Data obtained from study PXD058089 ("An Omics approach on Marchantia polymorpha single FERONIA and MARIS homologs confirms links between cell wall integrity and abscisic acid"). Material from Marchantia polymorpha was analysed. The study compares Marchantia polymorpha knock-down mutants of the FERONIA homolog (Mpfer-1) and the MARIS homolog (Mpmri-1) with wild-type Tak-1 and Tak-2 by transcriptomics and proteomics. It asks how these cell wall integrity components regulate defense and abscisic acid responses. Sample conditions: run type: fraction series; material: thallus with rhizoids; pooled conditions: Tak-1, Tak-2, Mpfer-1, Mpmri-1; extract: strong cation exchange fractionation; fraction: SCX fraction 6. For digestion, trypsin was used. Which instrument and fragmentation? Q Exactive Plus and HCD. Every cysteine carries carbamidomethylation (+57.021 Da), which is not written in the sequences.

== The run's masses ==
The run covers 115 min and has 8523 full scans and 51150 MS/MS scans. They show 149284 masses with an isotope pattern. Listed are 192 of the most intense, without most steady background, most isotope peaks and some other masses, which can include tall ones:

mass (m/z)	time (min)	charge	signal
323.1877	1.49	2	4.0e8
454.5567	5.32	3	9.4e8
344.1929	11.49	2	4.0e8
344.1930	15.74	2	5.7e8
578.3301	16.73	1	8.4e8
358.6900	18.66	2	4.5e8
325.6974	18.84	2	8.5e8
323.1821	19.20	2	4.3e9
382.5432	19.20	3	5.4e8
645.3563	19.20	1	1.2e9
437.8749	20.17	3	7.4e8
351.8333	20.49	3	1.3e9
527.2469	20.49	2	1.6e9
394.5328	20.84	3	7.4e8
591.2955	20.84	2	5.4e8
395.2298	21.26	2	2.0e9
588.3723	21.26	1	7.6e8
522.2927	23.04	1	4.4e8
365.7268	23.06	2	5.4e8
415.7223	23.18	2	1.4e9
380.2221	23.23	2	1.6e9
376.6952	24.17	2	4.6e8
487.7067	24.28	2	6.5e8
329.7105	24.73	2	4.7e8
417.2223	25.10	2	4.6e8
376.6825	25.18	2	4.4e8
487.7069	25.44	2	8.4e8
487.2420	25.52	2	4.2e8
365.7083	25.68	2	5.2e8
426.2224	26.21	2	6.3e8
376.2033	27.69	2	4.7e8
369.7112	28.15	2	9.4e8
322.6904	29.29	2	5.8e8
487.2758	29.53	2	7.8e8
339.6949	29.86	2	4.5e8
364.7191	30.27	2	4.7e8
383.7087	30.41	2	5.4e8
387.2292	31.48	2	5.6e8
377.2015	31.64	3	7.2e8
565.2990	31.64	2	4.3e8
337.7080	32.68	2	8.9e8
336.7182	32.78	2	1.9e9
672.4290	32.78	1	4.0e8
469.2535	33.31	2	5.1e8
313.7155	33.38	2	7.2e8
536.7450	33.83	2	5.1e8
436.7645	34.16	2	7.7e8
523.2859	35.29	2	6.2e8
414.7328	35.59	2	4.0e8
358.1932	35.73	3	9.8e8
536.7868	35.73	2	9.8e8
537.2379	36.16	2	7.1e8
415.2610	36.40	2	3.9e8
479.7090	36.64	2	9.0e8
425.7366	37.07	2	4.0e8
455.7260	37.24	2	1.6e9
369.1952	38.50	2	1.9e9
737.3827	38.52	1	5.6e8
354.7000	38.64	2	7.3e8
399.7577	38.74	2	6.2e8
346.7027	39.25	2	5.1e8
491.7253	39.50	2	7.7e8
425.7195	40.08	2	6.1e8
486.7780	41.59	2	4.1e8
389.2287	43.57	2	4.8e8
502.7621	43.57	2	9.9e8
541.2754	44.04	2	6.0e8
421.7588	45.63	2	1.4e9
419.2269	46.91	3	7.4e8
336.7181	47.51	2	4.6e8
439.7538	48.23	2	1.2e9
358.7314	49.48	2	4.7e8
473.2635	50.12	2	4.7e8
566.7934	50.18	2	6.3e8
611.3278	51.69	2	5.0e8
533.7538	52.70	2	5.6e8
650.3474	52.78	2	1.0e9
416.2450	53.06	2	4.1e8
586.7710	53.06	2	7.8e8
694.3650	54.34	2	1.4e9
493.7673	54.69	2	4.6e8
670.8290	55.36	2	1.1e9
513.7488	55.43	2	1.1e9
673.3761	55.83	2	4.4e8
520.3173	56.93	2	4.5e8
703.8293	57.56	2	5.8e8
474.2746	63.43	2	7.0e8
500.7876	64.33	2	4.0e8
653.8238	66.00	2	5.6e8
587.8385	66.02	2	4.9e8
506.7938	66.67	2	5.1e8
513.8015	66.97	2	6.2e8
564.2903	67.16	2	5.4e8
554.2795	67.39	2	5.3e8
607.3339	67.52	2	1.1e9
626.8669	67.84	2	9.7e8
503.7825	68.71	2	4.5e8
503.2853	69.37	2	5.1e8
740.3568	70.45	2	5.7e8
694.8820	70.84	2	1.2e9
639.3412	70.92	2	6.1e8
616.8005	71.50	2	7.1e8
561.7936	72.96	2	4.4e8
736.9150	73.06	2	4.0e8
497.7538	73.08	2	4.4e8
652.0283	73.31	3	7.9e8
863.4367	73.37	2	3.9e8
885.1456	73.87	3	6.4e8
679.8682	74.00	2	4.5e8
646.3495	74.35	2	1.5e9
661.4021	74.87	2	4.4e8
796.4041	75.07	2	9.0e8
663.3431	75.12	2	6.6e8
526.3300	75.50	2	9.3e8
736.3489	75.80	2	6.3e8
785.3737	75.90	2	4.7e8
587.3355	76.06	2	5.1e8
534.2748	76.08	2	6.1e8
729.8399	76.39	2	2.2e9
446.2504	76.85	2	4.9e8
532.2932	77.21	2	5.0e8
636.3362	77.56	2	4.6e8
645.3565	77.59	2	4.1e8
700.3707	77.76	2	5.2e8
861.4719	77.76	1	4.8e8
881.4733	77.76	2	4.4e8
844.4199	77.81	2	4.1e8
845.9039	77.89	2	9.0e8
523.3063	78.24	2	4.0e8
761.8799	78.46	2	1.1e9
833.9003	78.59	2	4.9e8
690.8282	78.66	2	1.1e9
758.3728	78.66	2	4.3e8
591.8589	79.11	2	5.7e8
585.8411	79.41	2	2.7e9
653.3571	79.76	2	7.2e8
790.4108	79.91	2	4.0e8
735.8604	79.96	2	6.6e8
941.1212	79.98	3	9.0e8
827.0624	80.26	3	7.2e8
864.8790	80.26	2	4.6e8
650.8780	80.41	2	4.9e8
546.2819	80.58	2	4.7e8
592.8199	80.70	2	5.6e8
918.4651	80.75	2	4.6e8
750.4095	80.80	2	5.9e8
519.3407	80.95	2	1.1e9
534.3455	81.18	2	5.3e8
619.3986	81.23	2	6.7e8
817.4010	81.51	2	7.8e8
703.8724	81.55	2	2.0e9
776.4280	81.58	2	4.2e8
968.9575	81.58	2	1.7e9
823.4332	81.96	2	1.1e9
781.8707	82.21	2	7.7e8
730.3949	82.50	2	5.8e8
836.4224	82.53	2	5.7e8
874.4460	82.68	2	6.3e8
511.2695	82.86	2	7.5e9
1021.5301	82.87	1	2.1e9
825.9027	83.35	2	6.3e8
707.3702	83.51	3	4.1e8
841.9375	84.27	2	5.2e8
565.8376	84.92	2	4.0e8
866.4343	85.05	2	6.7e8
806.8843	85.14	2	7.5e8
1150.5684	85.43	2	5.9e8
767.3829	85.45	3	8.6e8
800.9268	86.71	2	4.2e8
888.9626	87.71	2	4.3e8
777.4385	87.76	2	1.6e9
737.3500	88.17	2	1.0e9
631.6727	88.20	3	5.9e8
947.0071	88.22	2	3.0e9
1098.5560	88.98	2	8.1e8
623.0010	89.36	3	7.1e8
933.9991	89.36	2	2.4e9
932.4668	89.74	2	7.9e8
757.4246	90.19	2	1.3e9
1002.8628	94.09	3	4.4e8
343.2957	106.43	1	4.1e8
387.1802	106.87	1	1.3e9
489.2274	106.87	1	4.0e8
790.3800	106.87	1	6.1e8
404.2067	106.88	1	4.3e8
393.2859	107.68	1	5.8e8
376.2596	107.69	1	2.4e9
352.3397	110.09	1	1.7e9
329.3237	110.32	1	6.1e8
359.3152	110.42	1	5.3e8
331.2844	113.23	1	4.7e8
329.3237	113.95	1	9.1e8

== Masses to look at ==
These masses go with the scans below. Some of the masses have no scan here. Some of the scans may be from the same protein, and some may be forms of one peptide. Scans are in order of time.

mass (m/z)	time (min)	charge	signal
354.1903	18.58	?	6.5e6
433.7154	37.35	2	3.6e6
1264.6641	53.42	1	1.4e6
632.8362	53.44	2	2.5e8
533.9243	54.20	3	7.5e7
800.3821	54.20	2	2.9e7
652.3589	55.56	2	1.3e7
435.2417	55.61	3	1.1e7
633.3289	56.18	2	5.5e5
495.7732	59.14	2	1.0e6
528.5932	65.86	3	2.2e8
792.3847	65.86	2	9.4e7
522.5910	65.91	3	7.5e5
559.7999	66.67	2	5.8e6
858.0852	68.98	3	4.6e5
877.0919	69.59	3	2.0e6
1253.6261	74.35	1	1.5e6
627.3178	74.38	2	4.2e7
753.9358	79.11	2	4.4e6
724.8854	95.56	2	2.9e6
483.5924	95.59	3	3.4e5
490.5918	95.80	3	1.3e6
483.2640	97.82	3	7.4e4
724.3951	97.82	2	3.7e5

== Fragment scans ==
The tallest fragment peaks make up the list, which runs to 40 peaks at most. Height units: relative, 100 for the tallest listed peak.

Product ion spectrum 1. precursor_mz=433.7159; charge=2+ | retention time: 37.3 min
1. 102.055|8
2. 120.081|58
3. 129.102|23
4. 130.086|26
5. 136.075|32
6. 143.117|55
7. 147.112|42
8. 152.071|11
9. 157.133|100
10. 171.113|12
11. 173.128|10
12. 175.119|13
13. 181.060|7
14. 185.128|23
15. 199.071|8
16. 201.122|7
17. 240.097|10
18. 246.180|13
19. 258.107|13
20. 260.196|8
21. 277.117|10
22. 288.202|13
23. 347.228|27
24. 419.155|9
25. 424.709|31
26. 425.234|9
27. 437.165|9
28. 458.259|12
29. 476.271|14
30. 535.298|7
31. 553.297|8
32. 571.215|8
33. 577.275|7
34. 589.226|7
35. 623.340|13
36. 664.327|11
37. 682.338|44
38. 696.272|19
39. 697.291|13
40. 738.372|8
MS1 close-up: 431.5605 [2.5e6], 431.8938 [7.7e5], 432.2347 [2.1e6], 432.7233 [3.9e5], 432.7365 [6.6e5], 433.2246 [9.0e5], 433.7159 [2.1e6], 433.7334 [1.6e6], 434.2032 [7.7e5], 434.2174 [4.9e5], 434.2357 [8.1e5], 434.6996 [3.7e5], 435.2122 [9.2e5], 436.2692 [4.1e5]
Best match: QDFESLK
Conf.: 99%
Close rivals: none in contention
From: NAD-dependent epimerase/dehydratase domain-containing protein (AXG93_3822s1230, A0A176WJZ0)
Annotation: 147.112 is y1, 260.196 is y2, 347.228 is y3, 476.271 is y4, 623.340 is y5, 738.372 is y6, 129.102 is y1-H2O, 130.086 is y1-NH3, 458.259 is y4-H2O, 589.226 is b5-H2O, 424.709 is p-H2O++, 102.055 is imm E, 120.081 is imm F

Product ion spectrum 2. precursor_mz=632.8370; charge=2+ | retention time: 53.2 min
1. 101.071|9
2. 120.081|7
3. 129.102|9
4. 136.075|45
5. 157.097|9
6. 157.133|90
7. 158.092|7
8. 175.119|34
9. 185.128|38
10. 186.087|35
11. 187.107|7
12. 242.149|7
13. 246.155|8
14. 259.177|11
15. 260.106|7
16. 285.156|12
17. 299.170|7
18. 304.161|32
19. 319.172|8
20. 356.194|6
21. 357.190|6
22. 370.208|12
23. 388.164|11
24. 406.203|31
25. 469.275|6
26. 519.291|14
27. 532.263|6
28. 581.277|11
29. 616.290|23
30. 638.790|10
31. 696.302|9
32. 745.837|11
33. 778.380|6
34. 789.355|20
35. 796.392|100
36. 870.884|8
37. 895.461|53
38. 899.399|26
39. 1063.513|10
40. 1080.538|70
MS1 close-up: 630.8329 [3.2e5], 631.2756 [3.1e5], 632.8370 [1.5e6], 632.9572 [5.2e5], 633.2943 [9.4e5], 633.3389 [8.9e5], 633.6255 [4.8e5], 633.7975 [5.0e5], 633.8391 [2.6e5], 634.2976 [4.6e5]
Best match: AIGQVYNISGSR
Conf.: 99%
Close rivals: none in contention
From: NAD-dependent epimerase/dehydratase domain-containing protein (AXG93_3822s1230, A0A176WJZ0)
Annotation: 175.119 is y1, 319.172 is y3, 406.203 is y4, 519.291 is y5, 796.392 is y7, 895.461 is y8, 1080.538 is y10, 185.128 is b2, 242.149 is b3, 370.208 is b4, 469.275 is b5, 158.092 is y1-NH3, 778.380 is y7-H2O, 1063.513 is y10-NH3, 532.263 is y10-NH3++, 157.133 is a2, 186.087 is internal GQ, 285.156 is internal GQV, 299.170 is internal IGQ, 101.071 is imm Q, 136.075 is imm Y

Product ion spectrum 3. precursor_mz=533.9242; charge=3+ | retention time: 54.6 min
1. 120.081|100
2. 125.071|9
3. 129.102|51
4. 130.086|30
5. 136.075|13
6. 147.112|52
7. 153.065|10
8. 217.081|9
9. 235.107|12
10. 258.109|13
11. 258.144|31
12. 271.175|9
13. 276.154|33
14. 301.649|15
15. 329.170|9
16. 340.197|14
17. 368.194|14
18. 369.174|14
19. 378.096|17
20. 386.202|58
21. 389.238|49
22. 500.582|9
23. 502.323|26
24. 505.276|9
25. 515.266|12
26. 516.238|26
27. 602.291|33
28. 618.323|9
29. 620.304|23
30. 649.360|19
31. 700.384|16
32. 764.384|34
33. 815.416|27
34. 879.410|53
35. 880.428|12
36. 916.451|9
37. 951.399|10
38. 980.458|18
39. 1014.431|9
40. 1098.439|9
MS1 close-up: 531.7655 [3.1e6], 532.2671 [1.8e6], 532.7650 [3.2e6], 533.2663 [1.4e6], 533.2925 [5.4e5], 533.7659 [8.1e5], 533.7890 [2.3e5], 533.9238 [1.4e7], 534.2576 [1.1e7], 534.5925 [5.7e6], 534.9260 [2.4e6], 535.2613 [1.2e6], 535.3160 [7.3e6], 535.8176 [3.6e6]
Best match: KAADFSTDDM(ox)ILEK
Conf.: 99%
Close rivals: none in contention
From: NAD-dependent epimerase/dehydratase domain-containing protein (AXG93_3822s1230, A0A176WJZ0)
Annotation: 147.112 is y1, 276.154 is y2, 389.238 is y3, 502.323 is y4, 649.360 is y5, 764.384 is y6, 879.410 is y7, 980.458 is y8, 271.175 is b3, 386.202 is b4, 620.304 is b6, 951.399 is b9, 1098.439 is b10, 129.102 is y1-H2O, 130.086 is y1-NH3, 258.144 is y2-H2O, 700.384 is y6-CH4SO, 815.416 is y7-CH4SO, 368.194 is b4-H2O, 369.174 is b4-NH3, 602.291 is b6-H2O, 301.649 is b6-H2O++, 217.081 is internal TD, 235.107 is internal FS, 258.109 is internal AAD, 378.096 is internal DDM(ox), 120.081 is imm F

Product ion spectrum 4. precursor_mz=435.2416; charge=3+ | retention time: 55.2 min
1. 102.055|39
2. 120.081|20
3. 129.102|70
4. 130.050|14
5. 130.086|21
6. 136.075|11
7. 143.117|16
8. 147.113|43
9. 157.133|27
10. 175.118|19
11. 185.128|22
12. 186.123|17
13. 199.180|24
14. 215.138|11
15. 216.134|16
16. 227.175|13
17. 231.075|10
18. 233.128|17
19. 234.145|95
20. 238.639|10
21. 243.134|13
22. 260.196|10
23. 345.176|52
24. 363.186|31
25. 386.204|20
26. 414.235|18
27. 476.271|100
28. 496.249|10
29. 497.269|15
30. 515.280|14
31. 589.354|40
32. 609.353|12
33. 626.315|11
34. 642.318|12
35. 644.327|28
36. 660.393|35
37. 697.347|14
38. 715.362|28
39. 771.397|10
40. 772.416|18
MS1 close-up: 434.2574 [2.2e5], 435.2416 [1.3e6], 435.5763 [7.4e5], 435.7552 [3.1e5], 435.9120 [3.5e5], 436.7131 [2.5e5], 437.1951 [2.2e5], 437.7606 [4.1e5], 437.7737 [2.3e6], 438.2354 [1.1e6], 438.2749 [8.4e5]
Best match: GKLDTEALLESK
Conf.: 99%
Close rivals: none in contention
From: NAD-dependent epimerase/dehydratase domain-containing protein (AXG93_3822s1230, A0A176WJZ0)
Annotation: 147.113 is y1, 234.145 is y2, 363.186 is y3, 476.271 is y4, 238.639 is y4++, 589.354 is y5, 660.393 is y6, 186.123 is b2, 414.235 is b4, 515.280 is b5, 644.327 is b6, 715.362 is b7, 129.102 is y1-H2O, 130.086 is y1-NH3, 216.134 is y2-H2O, 345.176 is y3-H2O, 497.269 is b5-H2O, 626.315 is b6-H2O, 697.347 is b7-H2O, 157.133 is internal AL-CO, 185.128 is internal AL, 199.180 is internal LL-CO, 215.138 is internal LE-CO, 227.175 is internal LL, 243.134 is internal LE, 102.055 is imm E

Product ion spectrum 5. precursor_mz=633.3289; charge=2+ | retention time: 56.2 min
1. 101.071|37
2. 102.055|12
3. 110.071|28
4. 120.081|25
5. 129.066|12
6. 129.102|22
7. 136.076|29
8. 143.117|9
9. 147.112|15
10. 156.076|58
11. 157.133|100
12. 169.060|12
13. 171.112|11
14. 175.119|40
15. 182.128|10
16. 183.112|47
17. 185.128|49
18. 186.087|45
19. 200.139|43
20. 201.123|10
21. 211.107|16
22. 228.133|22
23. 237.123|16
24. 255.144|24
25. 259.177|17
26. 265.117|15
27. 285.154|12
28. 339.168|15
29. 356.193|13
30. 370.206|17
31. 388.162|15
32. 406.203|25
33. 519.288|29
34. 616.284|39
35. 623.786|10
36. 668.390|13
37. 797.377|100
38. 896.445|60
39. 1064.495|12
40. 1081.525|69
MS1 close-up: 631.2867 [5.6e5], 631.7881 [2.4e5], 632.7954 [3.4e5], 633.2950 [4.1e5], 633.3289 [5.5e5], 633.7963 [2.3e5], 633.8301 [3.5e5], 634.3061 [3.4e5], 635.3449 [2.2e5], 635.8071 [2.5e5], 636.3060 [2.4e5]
Against scan 2, the neutral mass is about 0.98 Da heavier. Recurring here: scan 2's b2, b4, y1, y4 and y5. Shifted by that mass: that scan's y7 to 797.377, y8 to 896.445, y10 to 1081.525.
Best match: AIGQVYN(deam)ISGSR
Conf.: 98%
Close rivals: none in contention
From: NAD-dependent epimerase/dehydratase domain-containing protein (AXG93_3822s1230, A0A176WJZ0)
Annotation: 175.119 is y1, 406.203 is y4, 519.288 is y5, 797.377 is y7, 896.445 is y8, 1081.525 is y10, 185.128 is b2, 370.206 is b4, 1064.495 is y10-NH3, 157.133 is a2, 143.117 is internal IG-CO, 171.112 is internal IG, 183.112 is internal IS-H2O, 186.087 is internal GQ, 200.139 is internal QV-CO, 201.123 is internal IS, 228.133 is internal QV, 285.154 is internal GQV, 101.071 is imm Q, 136.076 is imm Y

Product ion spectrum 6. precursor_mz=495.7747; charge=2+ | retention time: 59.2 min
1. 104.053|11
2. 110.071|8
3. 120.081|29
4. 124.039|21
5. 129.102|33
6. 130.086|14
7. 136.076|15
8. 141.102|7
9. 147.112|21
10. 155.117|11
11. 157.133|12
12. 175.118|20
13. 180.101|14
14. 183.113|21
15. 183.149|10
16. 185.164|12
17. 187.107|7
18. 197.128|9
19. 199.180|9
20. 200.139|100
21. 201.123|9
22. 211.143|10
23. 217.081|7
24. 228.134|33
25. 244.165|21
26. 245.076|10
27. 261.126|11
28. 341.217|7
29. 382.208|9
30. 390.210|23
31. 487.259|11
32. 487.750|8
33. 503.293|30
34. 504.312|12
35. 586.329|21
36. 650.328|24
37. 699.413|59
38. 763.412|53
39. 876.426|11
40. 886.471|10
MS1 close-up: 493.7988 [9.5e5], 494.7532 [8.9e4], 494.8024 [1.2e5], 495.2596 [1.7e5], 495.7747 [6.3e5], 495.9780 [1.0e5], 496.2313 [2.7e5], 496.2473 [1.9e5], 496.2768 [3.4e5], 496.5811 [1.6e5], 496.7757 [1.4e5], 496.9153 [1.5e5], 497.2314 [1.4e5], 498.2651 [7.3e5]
Best match: NILM(ox)LGGTR
Conf.: 99%
Close rivals: none in contention
From: NAD-dependent epimerase/dehydratase domain-containing protein (AXG93_3822s1230, A0A176WJZ0)
Annotation: 175.118 is y1, 390.210 is y4, 503.293 is y5, 650.328 is y6, 763.412 is y7, 382.208 is y7++, 228.134 is b2, 341.217 is b3, 586.329 is y6-CH4SO, 699.413 is y7-CH4SO, 200.139 is a2, 487.259 is p-NH3++, 261.126 is internal LM(ox), 104.053 is imm M

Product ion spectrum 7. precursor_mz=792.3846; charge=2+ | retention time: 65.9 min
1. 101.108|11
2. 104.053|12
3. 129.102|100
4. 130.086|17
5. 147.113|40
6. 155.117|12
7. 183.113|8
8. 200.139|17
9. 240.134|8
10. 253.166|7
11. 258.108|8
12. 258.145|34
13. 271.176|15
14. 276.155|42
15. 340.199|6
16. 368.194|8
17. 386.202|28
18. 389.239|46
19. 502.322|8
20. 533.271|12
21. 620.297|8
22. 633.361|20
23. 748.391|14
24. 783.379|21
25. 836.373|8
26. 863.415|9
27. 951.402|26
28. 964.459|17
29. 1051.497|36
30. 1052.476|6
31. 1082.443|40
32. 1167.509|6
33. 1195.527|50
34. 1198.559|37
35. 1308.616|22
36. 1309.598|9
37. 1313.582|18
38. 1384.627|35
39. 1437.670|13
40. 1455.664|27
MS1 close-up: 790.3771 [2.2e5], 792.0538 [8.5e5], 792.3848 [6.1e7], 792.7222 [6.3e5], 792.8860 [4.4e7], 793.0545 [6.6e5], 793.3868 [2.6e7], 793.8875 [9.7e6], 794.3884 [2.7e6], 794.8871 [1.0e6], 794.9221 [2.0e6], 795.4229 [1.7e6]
Relative to scan 3, the neutral mass is about 16.00 Da lighter. Shared peaks include that scan's b3, b4, b6, b9, y1, y2, y3 and y4. Moved by the same mass: scan 3's b10 to 1082.443, y5 to 633.361, y6 to 748.391, y7 to 863.415, y8 to 964.459.
Best match: KAADFSTDDMILEK
Conf.: 99%
Close rivals: none in contention
From: NAD-dependent epimerase/dehydratase domain-containing protein (AXG93_3822s1230, A0A176WJZ0)
Annotation: 147.113 is y1, 276.155 is y2, 389.239 is y3, 502.322 is y4, 633.361 is y5, 748.391 is y6, 863.415 is y7, 964.459 is y8, 1051.497 is y9, 1198.559 is y10, 1313.582 is y11, 1384.627 is y12, 1455.664 is y13, 200.139 is b2, 271.176 is b3, 386.202 is b4, 533.271 is b5, 620.297 is b6, 836.373 is b8, 951.402 is b9, 1082.443 is b10, 1195.527 is b11, 1308.616 is b12, 129.102 is y1-H2O, 130.086 is y1-NH3, 258.145 is y2-H2O, 183.113 is b2-NH3, 253.166 is b3-H2O, 368.194 is b4-H2O, 101.108 is a1, 783.379 is p-H2O++, 258.108 is internal AAD, 104.053 is imm M

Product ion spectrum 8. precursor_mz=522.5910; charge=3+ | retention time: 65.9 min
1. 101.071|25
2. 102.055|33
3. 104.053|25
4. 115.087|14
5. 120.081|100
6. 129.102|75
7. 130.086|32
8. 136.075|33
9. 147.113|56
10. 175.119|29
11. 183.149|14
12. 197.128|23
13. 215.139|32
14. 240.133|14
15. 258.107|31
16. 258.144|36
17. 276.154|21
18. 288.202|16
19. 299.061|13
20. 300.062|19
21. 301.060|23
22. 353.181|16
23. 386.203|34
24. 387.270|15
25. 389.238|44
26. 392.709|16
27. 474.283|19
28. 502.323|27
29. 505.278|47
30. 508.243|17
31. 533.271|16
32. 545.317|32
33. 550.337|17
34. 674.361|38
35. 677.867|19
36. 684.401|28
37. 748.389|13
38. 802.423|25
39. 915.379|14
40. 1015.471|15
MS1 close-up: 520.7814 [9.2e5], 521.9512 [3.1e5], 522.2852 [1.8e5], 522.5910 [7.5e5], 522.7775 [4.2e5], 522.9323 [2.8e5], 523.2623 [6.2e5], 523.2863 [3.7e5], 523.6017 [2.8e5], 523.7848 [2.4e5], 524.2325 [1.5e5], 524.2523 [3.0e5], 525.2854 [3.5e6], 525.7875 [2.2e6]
Best match: KAADFST(-h2o)DDMILEK
Conf.: 40%
Close rivals: KAADFSTD(-h2o)DMILEK (prob. 30%); KAADFS(-h2o)TDDMILEK (prob. 20%)
The doubt is over which residue is modified.
From: NAD-dependent epimerase/dehydratase domain-containing protein (AXG93_3822s1230, A0A176WJZ0)
Annotation for the leading candidate: 147.113 is y1, 276.154 is y2, 389.238 is y3, 502.323 is y4, 748.389 is y6, 386.203 is b4, 533.271 is b5, 129.102 is y1-H2O, 130.086 is y1-NH3, 258.144 is y2-H2O, 1015.471 is y9-H2O, 508.243 is y9-H2O++, 915.379 is b9-H2O, 505.278 is a5, 258.107 is internal AAD, 102.055 is imm E, 104.053 is imm M, 120.081 is imm F

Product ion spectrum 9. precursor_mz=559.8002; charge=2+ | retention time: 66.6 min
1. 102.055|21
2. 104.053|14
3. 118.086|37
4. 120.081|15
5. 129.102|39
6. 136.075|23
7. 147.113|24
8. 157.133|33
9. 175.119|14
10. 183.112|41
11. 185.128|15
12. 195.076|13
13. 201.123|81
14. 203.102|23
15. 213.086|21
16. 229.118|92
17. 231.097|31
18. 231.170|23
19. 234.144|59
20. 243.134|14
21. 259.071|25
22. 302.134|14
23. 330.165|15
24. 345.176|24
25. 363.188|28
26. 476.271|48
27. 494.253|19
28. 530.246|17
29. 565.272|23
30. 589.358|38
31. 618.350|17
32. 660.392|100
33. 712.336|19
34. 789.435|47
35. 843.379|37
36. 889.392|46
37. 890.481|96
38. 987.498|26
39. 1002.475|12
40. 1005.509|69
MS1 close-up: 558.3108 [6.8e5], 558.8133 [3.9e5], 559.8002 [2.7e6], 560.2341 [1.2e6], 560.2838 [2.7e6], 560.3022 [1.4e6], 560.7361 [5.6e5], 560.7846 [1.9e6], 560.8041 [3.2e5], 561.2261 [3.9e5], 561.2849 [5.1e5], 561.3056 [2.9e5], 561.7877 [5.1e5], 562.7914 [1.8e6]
Against scan 4, the neutral mass is about 185.12 Da lighter. Shared peaks include scan 4's y1, y2, y3, y4, y5 and y6. Shifted by that mass: that scan's b4 to 229.118 (b2 here), b5 to 330.165 (b3 here), b7 to 530.246 (b5 here).
Best match: LDTEALLESK
Conf.: 99%
Close rivals: none in contention
From: NAD-dependent epimerase/dehydratase domain-containing protein (AXG93_3822s1230, A0A176WJZ0)
Annotation: 147.113 is y1, 234.144 is y2, 363.188 is y3, 476.271 is y4, 589.358 is y5, 660.392 is y6, 789.435 is y7, 890.481 is y8, 1005.509 is y9, 229.118 is b2, 330.165 is b3, 530.246 is b5, 129.102 is y1-H2O, 345.176 is y3-H2O, 987.498 is y9-H2O, 494.253 is y9-H2O++, 201.123 is a2, 157.133 is internal AL-CO, 185.128 is internal AL, 203.102 is internal TE-CO, 213.086 is internal TE-H2O, 231.097 is internal TE, 243.134 is internal LE, 302.134 is internal TEA, 102.055 is imm E

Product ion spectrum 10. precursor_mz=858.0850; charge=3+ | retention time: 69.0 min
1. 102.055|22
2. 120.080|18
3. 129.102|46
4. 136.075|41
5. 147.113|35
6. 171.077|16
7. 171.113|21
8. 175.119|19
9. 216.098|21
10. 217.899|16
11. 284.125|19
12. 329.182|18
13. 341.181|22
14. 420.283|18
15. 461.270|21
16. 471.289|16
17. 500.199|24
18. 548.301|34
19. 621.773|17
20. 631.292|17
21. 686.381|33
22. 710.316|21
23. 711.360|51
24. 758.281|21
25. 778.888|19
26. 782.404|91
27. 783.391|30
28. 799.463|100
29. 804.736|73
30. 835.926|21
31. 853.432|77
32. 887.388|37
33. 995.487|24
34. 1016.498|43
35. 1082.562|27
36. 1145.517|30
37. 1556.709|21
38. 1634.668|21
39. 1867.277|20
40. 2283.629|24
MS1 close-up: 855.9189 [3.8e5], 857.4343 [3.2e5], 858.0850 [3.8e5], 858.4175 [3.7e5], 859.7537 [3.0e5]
Best match: KAAVTSQLPGETDEEYAAYSSQVK
Conf.: 90%
Close rivals: none in contention
From: NAD-dependent epimerase/dehydratase domain-containing protein (AXG93_3822s1230, A0A176WJZ0)
Annotation: 147.113 is y1, 461.270 is y4, 548.301 is y5, 711.360 is y6, 782.404 is y7, 853.432 is y8, 1016.498 is y9, 887.388 is y16++, 471.289 is b5, 686.381 is b7, 799.463 is b8, 129.102 is y1-H2O, 171.113 is internal AV, 216.098 is internal SQ, 284.125 is internal PGE, 329.182 is internal SQL, 500.199 is internal PGETD, 102.055 is imm E, 136.075 is imm Y

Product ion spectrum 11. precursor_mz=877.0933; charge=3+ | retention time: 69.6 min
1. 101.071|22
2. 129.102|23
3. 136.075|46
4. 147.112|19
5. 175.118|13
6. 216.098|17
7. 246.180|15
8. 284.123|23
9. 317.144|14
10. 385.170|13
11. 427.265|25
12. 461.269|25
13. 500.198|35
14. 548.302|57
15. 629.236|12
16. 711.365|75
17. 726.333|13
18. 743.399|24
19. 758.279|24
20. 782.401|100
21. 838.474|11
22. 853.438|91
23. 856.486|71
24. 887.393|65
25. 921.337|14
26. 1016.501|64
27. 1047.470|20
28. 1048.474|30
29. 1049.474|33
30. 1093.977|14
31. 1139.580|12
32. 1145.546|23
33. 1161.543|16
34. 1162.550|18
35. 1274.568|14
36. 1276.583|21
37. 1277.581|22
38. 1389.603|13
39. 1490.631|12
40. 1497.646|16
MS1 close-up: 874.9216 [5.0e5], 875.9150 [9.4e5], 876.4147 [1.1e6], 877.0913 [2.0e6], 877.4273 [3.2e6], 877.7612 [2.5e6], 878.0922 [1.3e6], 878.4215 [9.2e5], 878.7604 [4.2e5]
Against scan 10, the neutral mass is about 57.02 Da heavier. Recurring here: that scan's y1, y4, y5, y6, y7, y8, y9 and y16++. Shifted by that mass: scan 10's b7 to 743.399 (b8 here), b8 to 856.486 (b9 here).
Best match: GKAAVTSQLPGETDEEYAAYSSQVK
Conf.: 99%
Close rivals: none in contention
From: NAD-dependent epimerase/dehydratase domain-containing protein (AXG93_3822s1230, A0A176WJZ0)
Annotation: 147.112 is y1, 246.180 is y2, 461.269 is y4, 548.302 is y5, 711.365 is y6, 782.401 is y7, 853.438 is y8, 1016.501 is y9, 1145.546 is y10, 1389.603 is y12, 887.393 is y16++, 427.265 is b5, 743.399 is b8, 856.486 is b9, 129.102 is y1-H2O, 838.474 is b9-H2O, 216.098 is internal SQ, 284.123 is internal PGE, 317.144 is internal TSQ, 385.170 is internal PGET, 500.198 is internal PGETD, 629.236 is internal PGETDE, 101.071 is imm Q, 136.075 is imm Y

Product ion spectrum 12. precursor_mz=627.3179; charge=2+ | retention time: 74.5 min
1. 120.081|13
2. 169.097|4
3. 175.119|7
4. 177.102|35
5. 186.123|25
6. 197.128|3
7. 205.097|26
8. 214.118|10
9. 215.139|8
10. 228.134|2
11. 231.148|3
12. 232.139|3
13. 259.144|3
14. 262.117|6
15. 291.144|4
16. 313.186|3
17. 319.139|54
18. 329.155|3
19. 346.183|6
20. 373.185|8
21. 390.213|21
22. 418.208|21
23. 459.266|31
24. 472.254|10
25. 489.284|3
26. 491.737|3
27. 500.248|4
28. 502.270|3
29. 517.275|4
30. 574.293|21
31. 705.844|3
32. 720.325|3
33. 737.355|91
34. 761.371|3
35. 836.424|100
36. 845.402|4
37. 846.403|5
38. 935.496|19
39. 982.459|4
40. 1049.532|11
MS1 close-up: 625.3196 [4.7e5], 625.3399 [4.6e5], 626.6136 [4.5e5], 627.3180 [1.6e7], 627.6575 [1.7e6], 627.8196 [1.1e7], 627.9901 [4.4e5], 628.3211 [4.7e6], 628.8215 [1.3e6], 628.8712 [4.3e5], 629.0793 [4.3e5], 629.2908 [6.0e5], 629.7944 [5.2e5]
Best match: GFNVVYDINGR
Conf.: 99%
Close rivals: none in contention
From: NAD-dependent epimerase/dehydratase domain-containing protein (AXG93_3822s1230, A0A176WJZ0)
Annotation: 175.119 is y1, 232.139 is y2, 346.183 is y3, 459.266 is y4, 574.293 is y5, 737.355 is y6, 836.424 is y7, 935.496 is y8, 1049.532 is y9, 205.097 is b2, 319.139 is b3, 418.208 is b4, 517.275 is b5, 329.155 is y3-NH3, 720.325 is y6-NH3, 500.248 is b5-NH3, 177.102 is a2, 291.144 is a3, 390.213 is a4, 489.284 is a5, 186.123 is internal NV-CO, 214.118 is internal NV, 228.134 is internal IN, 262.117 is internal FN, 313.186 is internal NVV, 120.081 is imm F

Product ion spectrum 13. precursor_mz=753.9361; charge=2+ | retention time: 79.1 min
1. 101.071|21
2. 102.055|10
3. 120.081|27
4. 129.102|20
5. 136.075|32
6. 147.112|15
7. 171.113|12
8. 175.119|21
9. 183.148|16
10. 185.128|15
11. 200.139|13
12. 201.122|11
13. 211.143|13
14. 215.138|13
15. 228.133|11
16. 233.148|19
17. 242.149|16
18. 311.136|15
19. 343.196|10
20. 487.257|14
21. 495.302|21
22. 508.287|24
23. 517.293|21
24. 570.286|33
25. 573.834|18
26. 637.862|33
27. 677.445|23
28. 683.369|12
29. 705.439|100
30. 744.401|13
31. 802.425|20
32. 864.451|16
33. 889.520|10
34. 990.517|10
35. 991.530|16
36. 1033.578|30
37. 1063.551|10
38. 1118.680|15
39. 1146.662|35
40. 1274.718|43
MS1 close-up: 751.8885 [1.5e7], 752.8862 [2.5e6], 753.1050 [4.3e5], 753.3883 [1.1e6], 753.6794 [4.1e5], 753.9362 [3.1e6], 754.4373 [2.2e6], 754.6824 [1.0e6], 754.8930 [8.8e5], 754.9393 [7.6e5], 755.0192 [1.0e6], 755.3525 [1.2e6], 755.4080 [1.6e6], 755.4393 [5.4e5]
Best match: AGRPIPIPSSGLQIT
Conf.: 90%
Close rivals: none in contention
From: NAD-dependent epimerase/dehydratase domain-containing protein (AXG93_3822s1230, A0A176WJZ0)
Annotation: 233.148 is y2, 802.425 is y8, 495.302 is b5, 705.439 is b7, 889.520 is b9, 1033.578 is b11, 517.293 is b11++, 1146.662 is b12, 573.834 is b12++, 1274.718 is b13, 637.862 is b13++, 102.055 is y1-H2O, 215.138 is y2-H2O, 343.196 is y3-H2O, 508.287 is b11-H2O++, 101.071 is a2, 677.445 is a7, 171.113 is internal GL, 183.148 is internal PI-CO, 211.143 is internal PI, 242.149 is internal LQ, 570.286 is internal PSSGLQ

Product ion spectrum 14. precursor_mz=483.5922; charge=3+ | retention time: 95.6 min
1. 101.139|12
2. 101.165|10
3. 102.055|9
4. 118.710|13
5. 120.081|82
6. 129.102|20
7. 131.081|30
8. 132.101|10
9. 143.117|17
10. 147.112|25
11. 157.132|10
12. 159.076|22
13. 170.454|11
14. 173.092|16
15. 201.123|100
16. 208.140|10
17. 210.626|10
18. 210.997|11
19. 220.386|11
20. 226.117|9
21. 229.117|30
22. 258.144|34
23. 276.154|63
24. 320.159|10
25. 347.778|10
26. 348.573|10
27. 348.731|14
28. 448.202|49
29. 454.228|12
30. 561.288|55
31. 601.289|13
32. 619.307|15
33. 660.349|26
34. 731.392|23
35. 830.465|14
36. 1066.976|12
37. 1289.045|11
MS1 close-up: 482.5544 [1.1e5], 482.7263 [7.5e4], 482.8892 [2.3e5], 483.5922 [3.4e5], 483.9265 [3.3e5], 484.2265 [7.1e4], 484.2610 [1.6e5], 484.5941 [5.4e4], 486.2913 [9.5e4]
Best match: DLATAFVAVLGN(deam)EK
Conf.: 99%
Close rivals: none in contention
From: NAD-dependent epimerase/dehydratase domain-containing protein (AXG93_3822s1230, A0A176WJZ0)
Annotation: 147.112 is y1, 276.154 is y2, 448.202 is y4, 561.288 is y5, 660.349 is y6, 731.392 is y7, 830.465 is y8, 229.117 is b2, 619.307 is b6, 129.102 is y1-H2O, 258.144 is y2-H2O, 454.228 is b5-H2O, 601.289 is b6-H2O, 201.123 is a2, 173.092 is internal AT, 320.159 is internal TAF, 102.055 is imm E, 120.081 is imm F

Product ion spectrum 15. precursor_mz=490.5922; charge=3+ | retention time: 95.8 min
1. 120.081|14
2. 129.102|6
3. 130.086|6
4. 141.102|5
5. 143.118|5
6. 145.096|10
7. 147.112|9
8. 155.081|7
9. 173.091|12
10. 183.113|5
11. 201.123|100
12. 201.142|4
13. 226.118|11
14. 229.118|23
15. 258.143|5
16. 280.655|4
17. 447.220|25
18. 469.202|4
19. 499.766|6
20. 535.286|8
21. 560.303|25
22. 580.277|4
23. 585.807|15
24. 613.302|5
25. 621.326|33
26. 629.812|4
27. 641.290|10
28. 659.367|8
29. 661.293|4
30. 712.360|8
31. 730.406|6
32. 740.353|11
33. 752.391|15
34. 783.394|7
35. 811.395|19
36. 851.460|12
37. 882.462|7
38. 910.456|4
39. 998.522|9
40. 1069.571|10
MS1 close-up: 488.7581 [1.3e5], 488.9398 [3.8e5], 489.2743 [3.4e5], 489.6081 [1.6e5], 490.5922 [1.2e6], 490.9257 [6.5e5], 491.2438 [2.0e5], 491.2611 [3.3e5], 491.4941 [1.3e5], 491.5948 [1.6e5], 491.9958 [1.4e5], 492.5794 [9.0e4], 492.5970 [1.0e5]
Best match: unknown

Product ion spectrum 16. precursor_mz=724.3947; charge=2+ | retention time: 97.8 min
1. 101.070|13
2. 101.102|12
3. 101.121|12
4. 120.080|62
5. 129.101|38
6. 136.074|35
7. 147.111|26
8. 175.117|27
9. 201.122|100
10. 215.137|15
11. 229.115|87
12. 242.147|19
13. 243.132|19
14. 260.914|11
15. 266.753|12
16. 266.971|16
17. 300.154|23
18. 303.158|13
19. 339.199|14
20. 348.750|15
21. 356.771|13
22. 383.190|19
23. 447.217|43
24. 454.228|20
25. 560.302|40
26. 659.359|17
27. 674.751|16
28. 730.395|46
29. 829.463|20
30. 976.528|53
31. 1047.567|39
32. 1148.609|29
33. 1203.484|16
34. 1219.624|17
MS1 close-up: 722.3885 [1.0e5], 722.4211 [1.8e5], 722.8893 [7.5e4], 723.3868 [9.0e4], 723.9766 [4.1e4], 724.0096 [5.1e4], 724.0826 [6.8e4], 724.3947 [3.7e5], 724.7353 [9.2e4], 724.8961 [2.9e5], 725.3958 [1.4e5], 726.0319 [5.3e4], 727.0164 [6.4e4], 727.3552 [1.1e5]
Against scan 14, this peptide measures about 0.98 Da lighter. Recurring here: that scan's b2 and y1. Moved by the same mass: that scan's y4 to 447.217, y5 to 560.302, y6 to 659.359, y7 to 730.395.
Best match: DLATAFVAVLGNEK
Conf.: 99%
Close rivals: none in contention
From: NAD-dependent epimerase/dehydratase domain-containing protein (AXG93_3822s1230, A0A176WJZ0)
Annotation: 147.111 is y1, 447.217 is y4, 560.302 is y5, 659.359 is y6, 730.395 is y7, 829.463 is y8, 976.528 is y9, 1047.567 is y10, 1148.609 is y11, 1219.624 is y12, 229.115 is b2, 300.154 is b3, 129.101 is y1-H2O, 383.190 is b4-H2O, 454.228 is b5-H2O, 201.122 is a2, 120.080 is imm F

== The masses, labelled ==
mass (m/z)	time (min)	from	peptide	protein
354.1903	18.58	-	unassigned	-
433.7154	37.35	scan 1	QDFESLK	NAD-dependent epimerase/dehydratase domain-containing protein (A0A176WJZ0)
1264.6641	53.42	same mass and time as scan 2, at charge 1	AIGQVYNISGSR	NAD-dependent epimerase/dehydratase domain-containing protein (A0A176WJZ0)
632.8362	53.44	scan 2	AIGQVYNISGSR	NAD-dependent epimerase/dehydratase domain-containing protein (A0A176WJZ0)
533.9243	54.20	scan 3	KAADFSTDDM(ox)ILEK	NAD-dependent epimerase/dehydratase domain-containing protein (A0A176WJZ0)
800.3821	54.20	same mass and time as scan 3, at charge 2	KAADFSTDDM(ox)ILEK	NAD-dependent epimerase/dehydratase domain-containing protein (A0A176WJZ0)
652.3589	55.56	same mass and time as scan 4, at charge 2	GKLDTEALLESK	NAD-dependent epimerase/dehydratase domain-containing protein (A0A176WJZ0)
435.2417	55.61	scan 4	GKLDTEALLESK	NAD-dependent epimerase/dehydratase domain-containing protein (A0A176WJZ0)
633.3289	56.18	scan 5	AIGQVYN(deam)ISGSR	NAD-dependent epimerase/dehydratase domain-containing protein (A0A176WJZ0)
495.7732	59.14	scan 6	NILM(ox)LGGTR	NAD-dependent epimerase/dehydratase domain-containing protein (A0A176WJZ0)
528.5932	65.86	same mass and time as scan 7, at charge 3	KAADFSTDDMILEK	NAD-dependent epimerase/dehydratase domain-containing protein (A0A176WJZ0)
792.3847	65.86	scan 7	KAADFSTDDMILEK	NAD-dependent epimerase/dehydratase domain-containing protein (A0A176WJZ0)
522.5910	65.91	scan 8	KAADFST(-h2o)DDMILEK (site uncertain)	NAD-dependent epimerase/dehydratase domain-containing protein (A0A176WJZ0)
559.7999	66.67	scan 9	LDTEALLESK	NAD-dependent epimerase/dehydratase domain-containing protein (A0A176WJZ0)
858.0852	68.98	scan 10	KAAVTSQLPGETDEEYAAYSSQVK	NAD-dependent epimerase/dehydratase domain-containing protein (A0A176WJZ0)
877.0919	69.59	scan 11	GKAAVTSQLPGETDEEYAAYSSQVK	NAD-dependent epimerase/dehydratase domain-containing protein (A0A176WJZ0)
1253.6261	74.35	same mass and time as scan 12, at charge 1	GFNVVYDINGR	NAD-dependent epimerase/dehydratase domain-containing protein (A0A176WJZ0)
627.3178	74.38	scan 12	GFNVVYDINGR	NAD-dependent epimerase/dehydratase domain-containing protein (A0A176WJZ0)
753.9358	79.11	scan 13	AGRPIPIPSSGLQIT	NAD-dependent epimerase/dehydratase domain-containing protein (A0A176WJZ0)
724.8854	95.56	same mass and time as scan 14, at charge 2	DLATAFVAVLGN(deam)EK	NAD-dependent epimerase/dehydratase domain-containing protein (A0A176WJZ0)
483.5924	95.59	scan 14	DLATAFVAVLGN(deam)EK	NAD-dependent epimerase/dehydratase domain-containing protein (A0A176WJZ0)
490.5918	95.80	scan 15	unassigned	-
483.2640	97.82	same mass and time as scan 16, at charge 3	DLATAFVAVLGNEK	NAD-dependent epimerase/dehydratase domain-containing protein (A0A176WJZ0)
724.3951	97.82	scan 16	DLATAFVAVLGNEK	NAD-dependent epimerase/dehydratase domain-containing protein (A0A176WJZ0)

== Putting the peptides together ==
- Scans 1, 2, 3, 4, 5, 6, 7, 8, 9, 10, 11, 12, 13, 14 and 16: 11 peptides of NAD-dependent epimerase/dehydratase domain-containing protein (AXG93_3822s1230, A0A176WJZ0). These scans cover residues 93-101, 124-148, 155-161, 168-178, 227-238, 269-283, 290-315 and 398-411 of its 420 residues.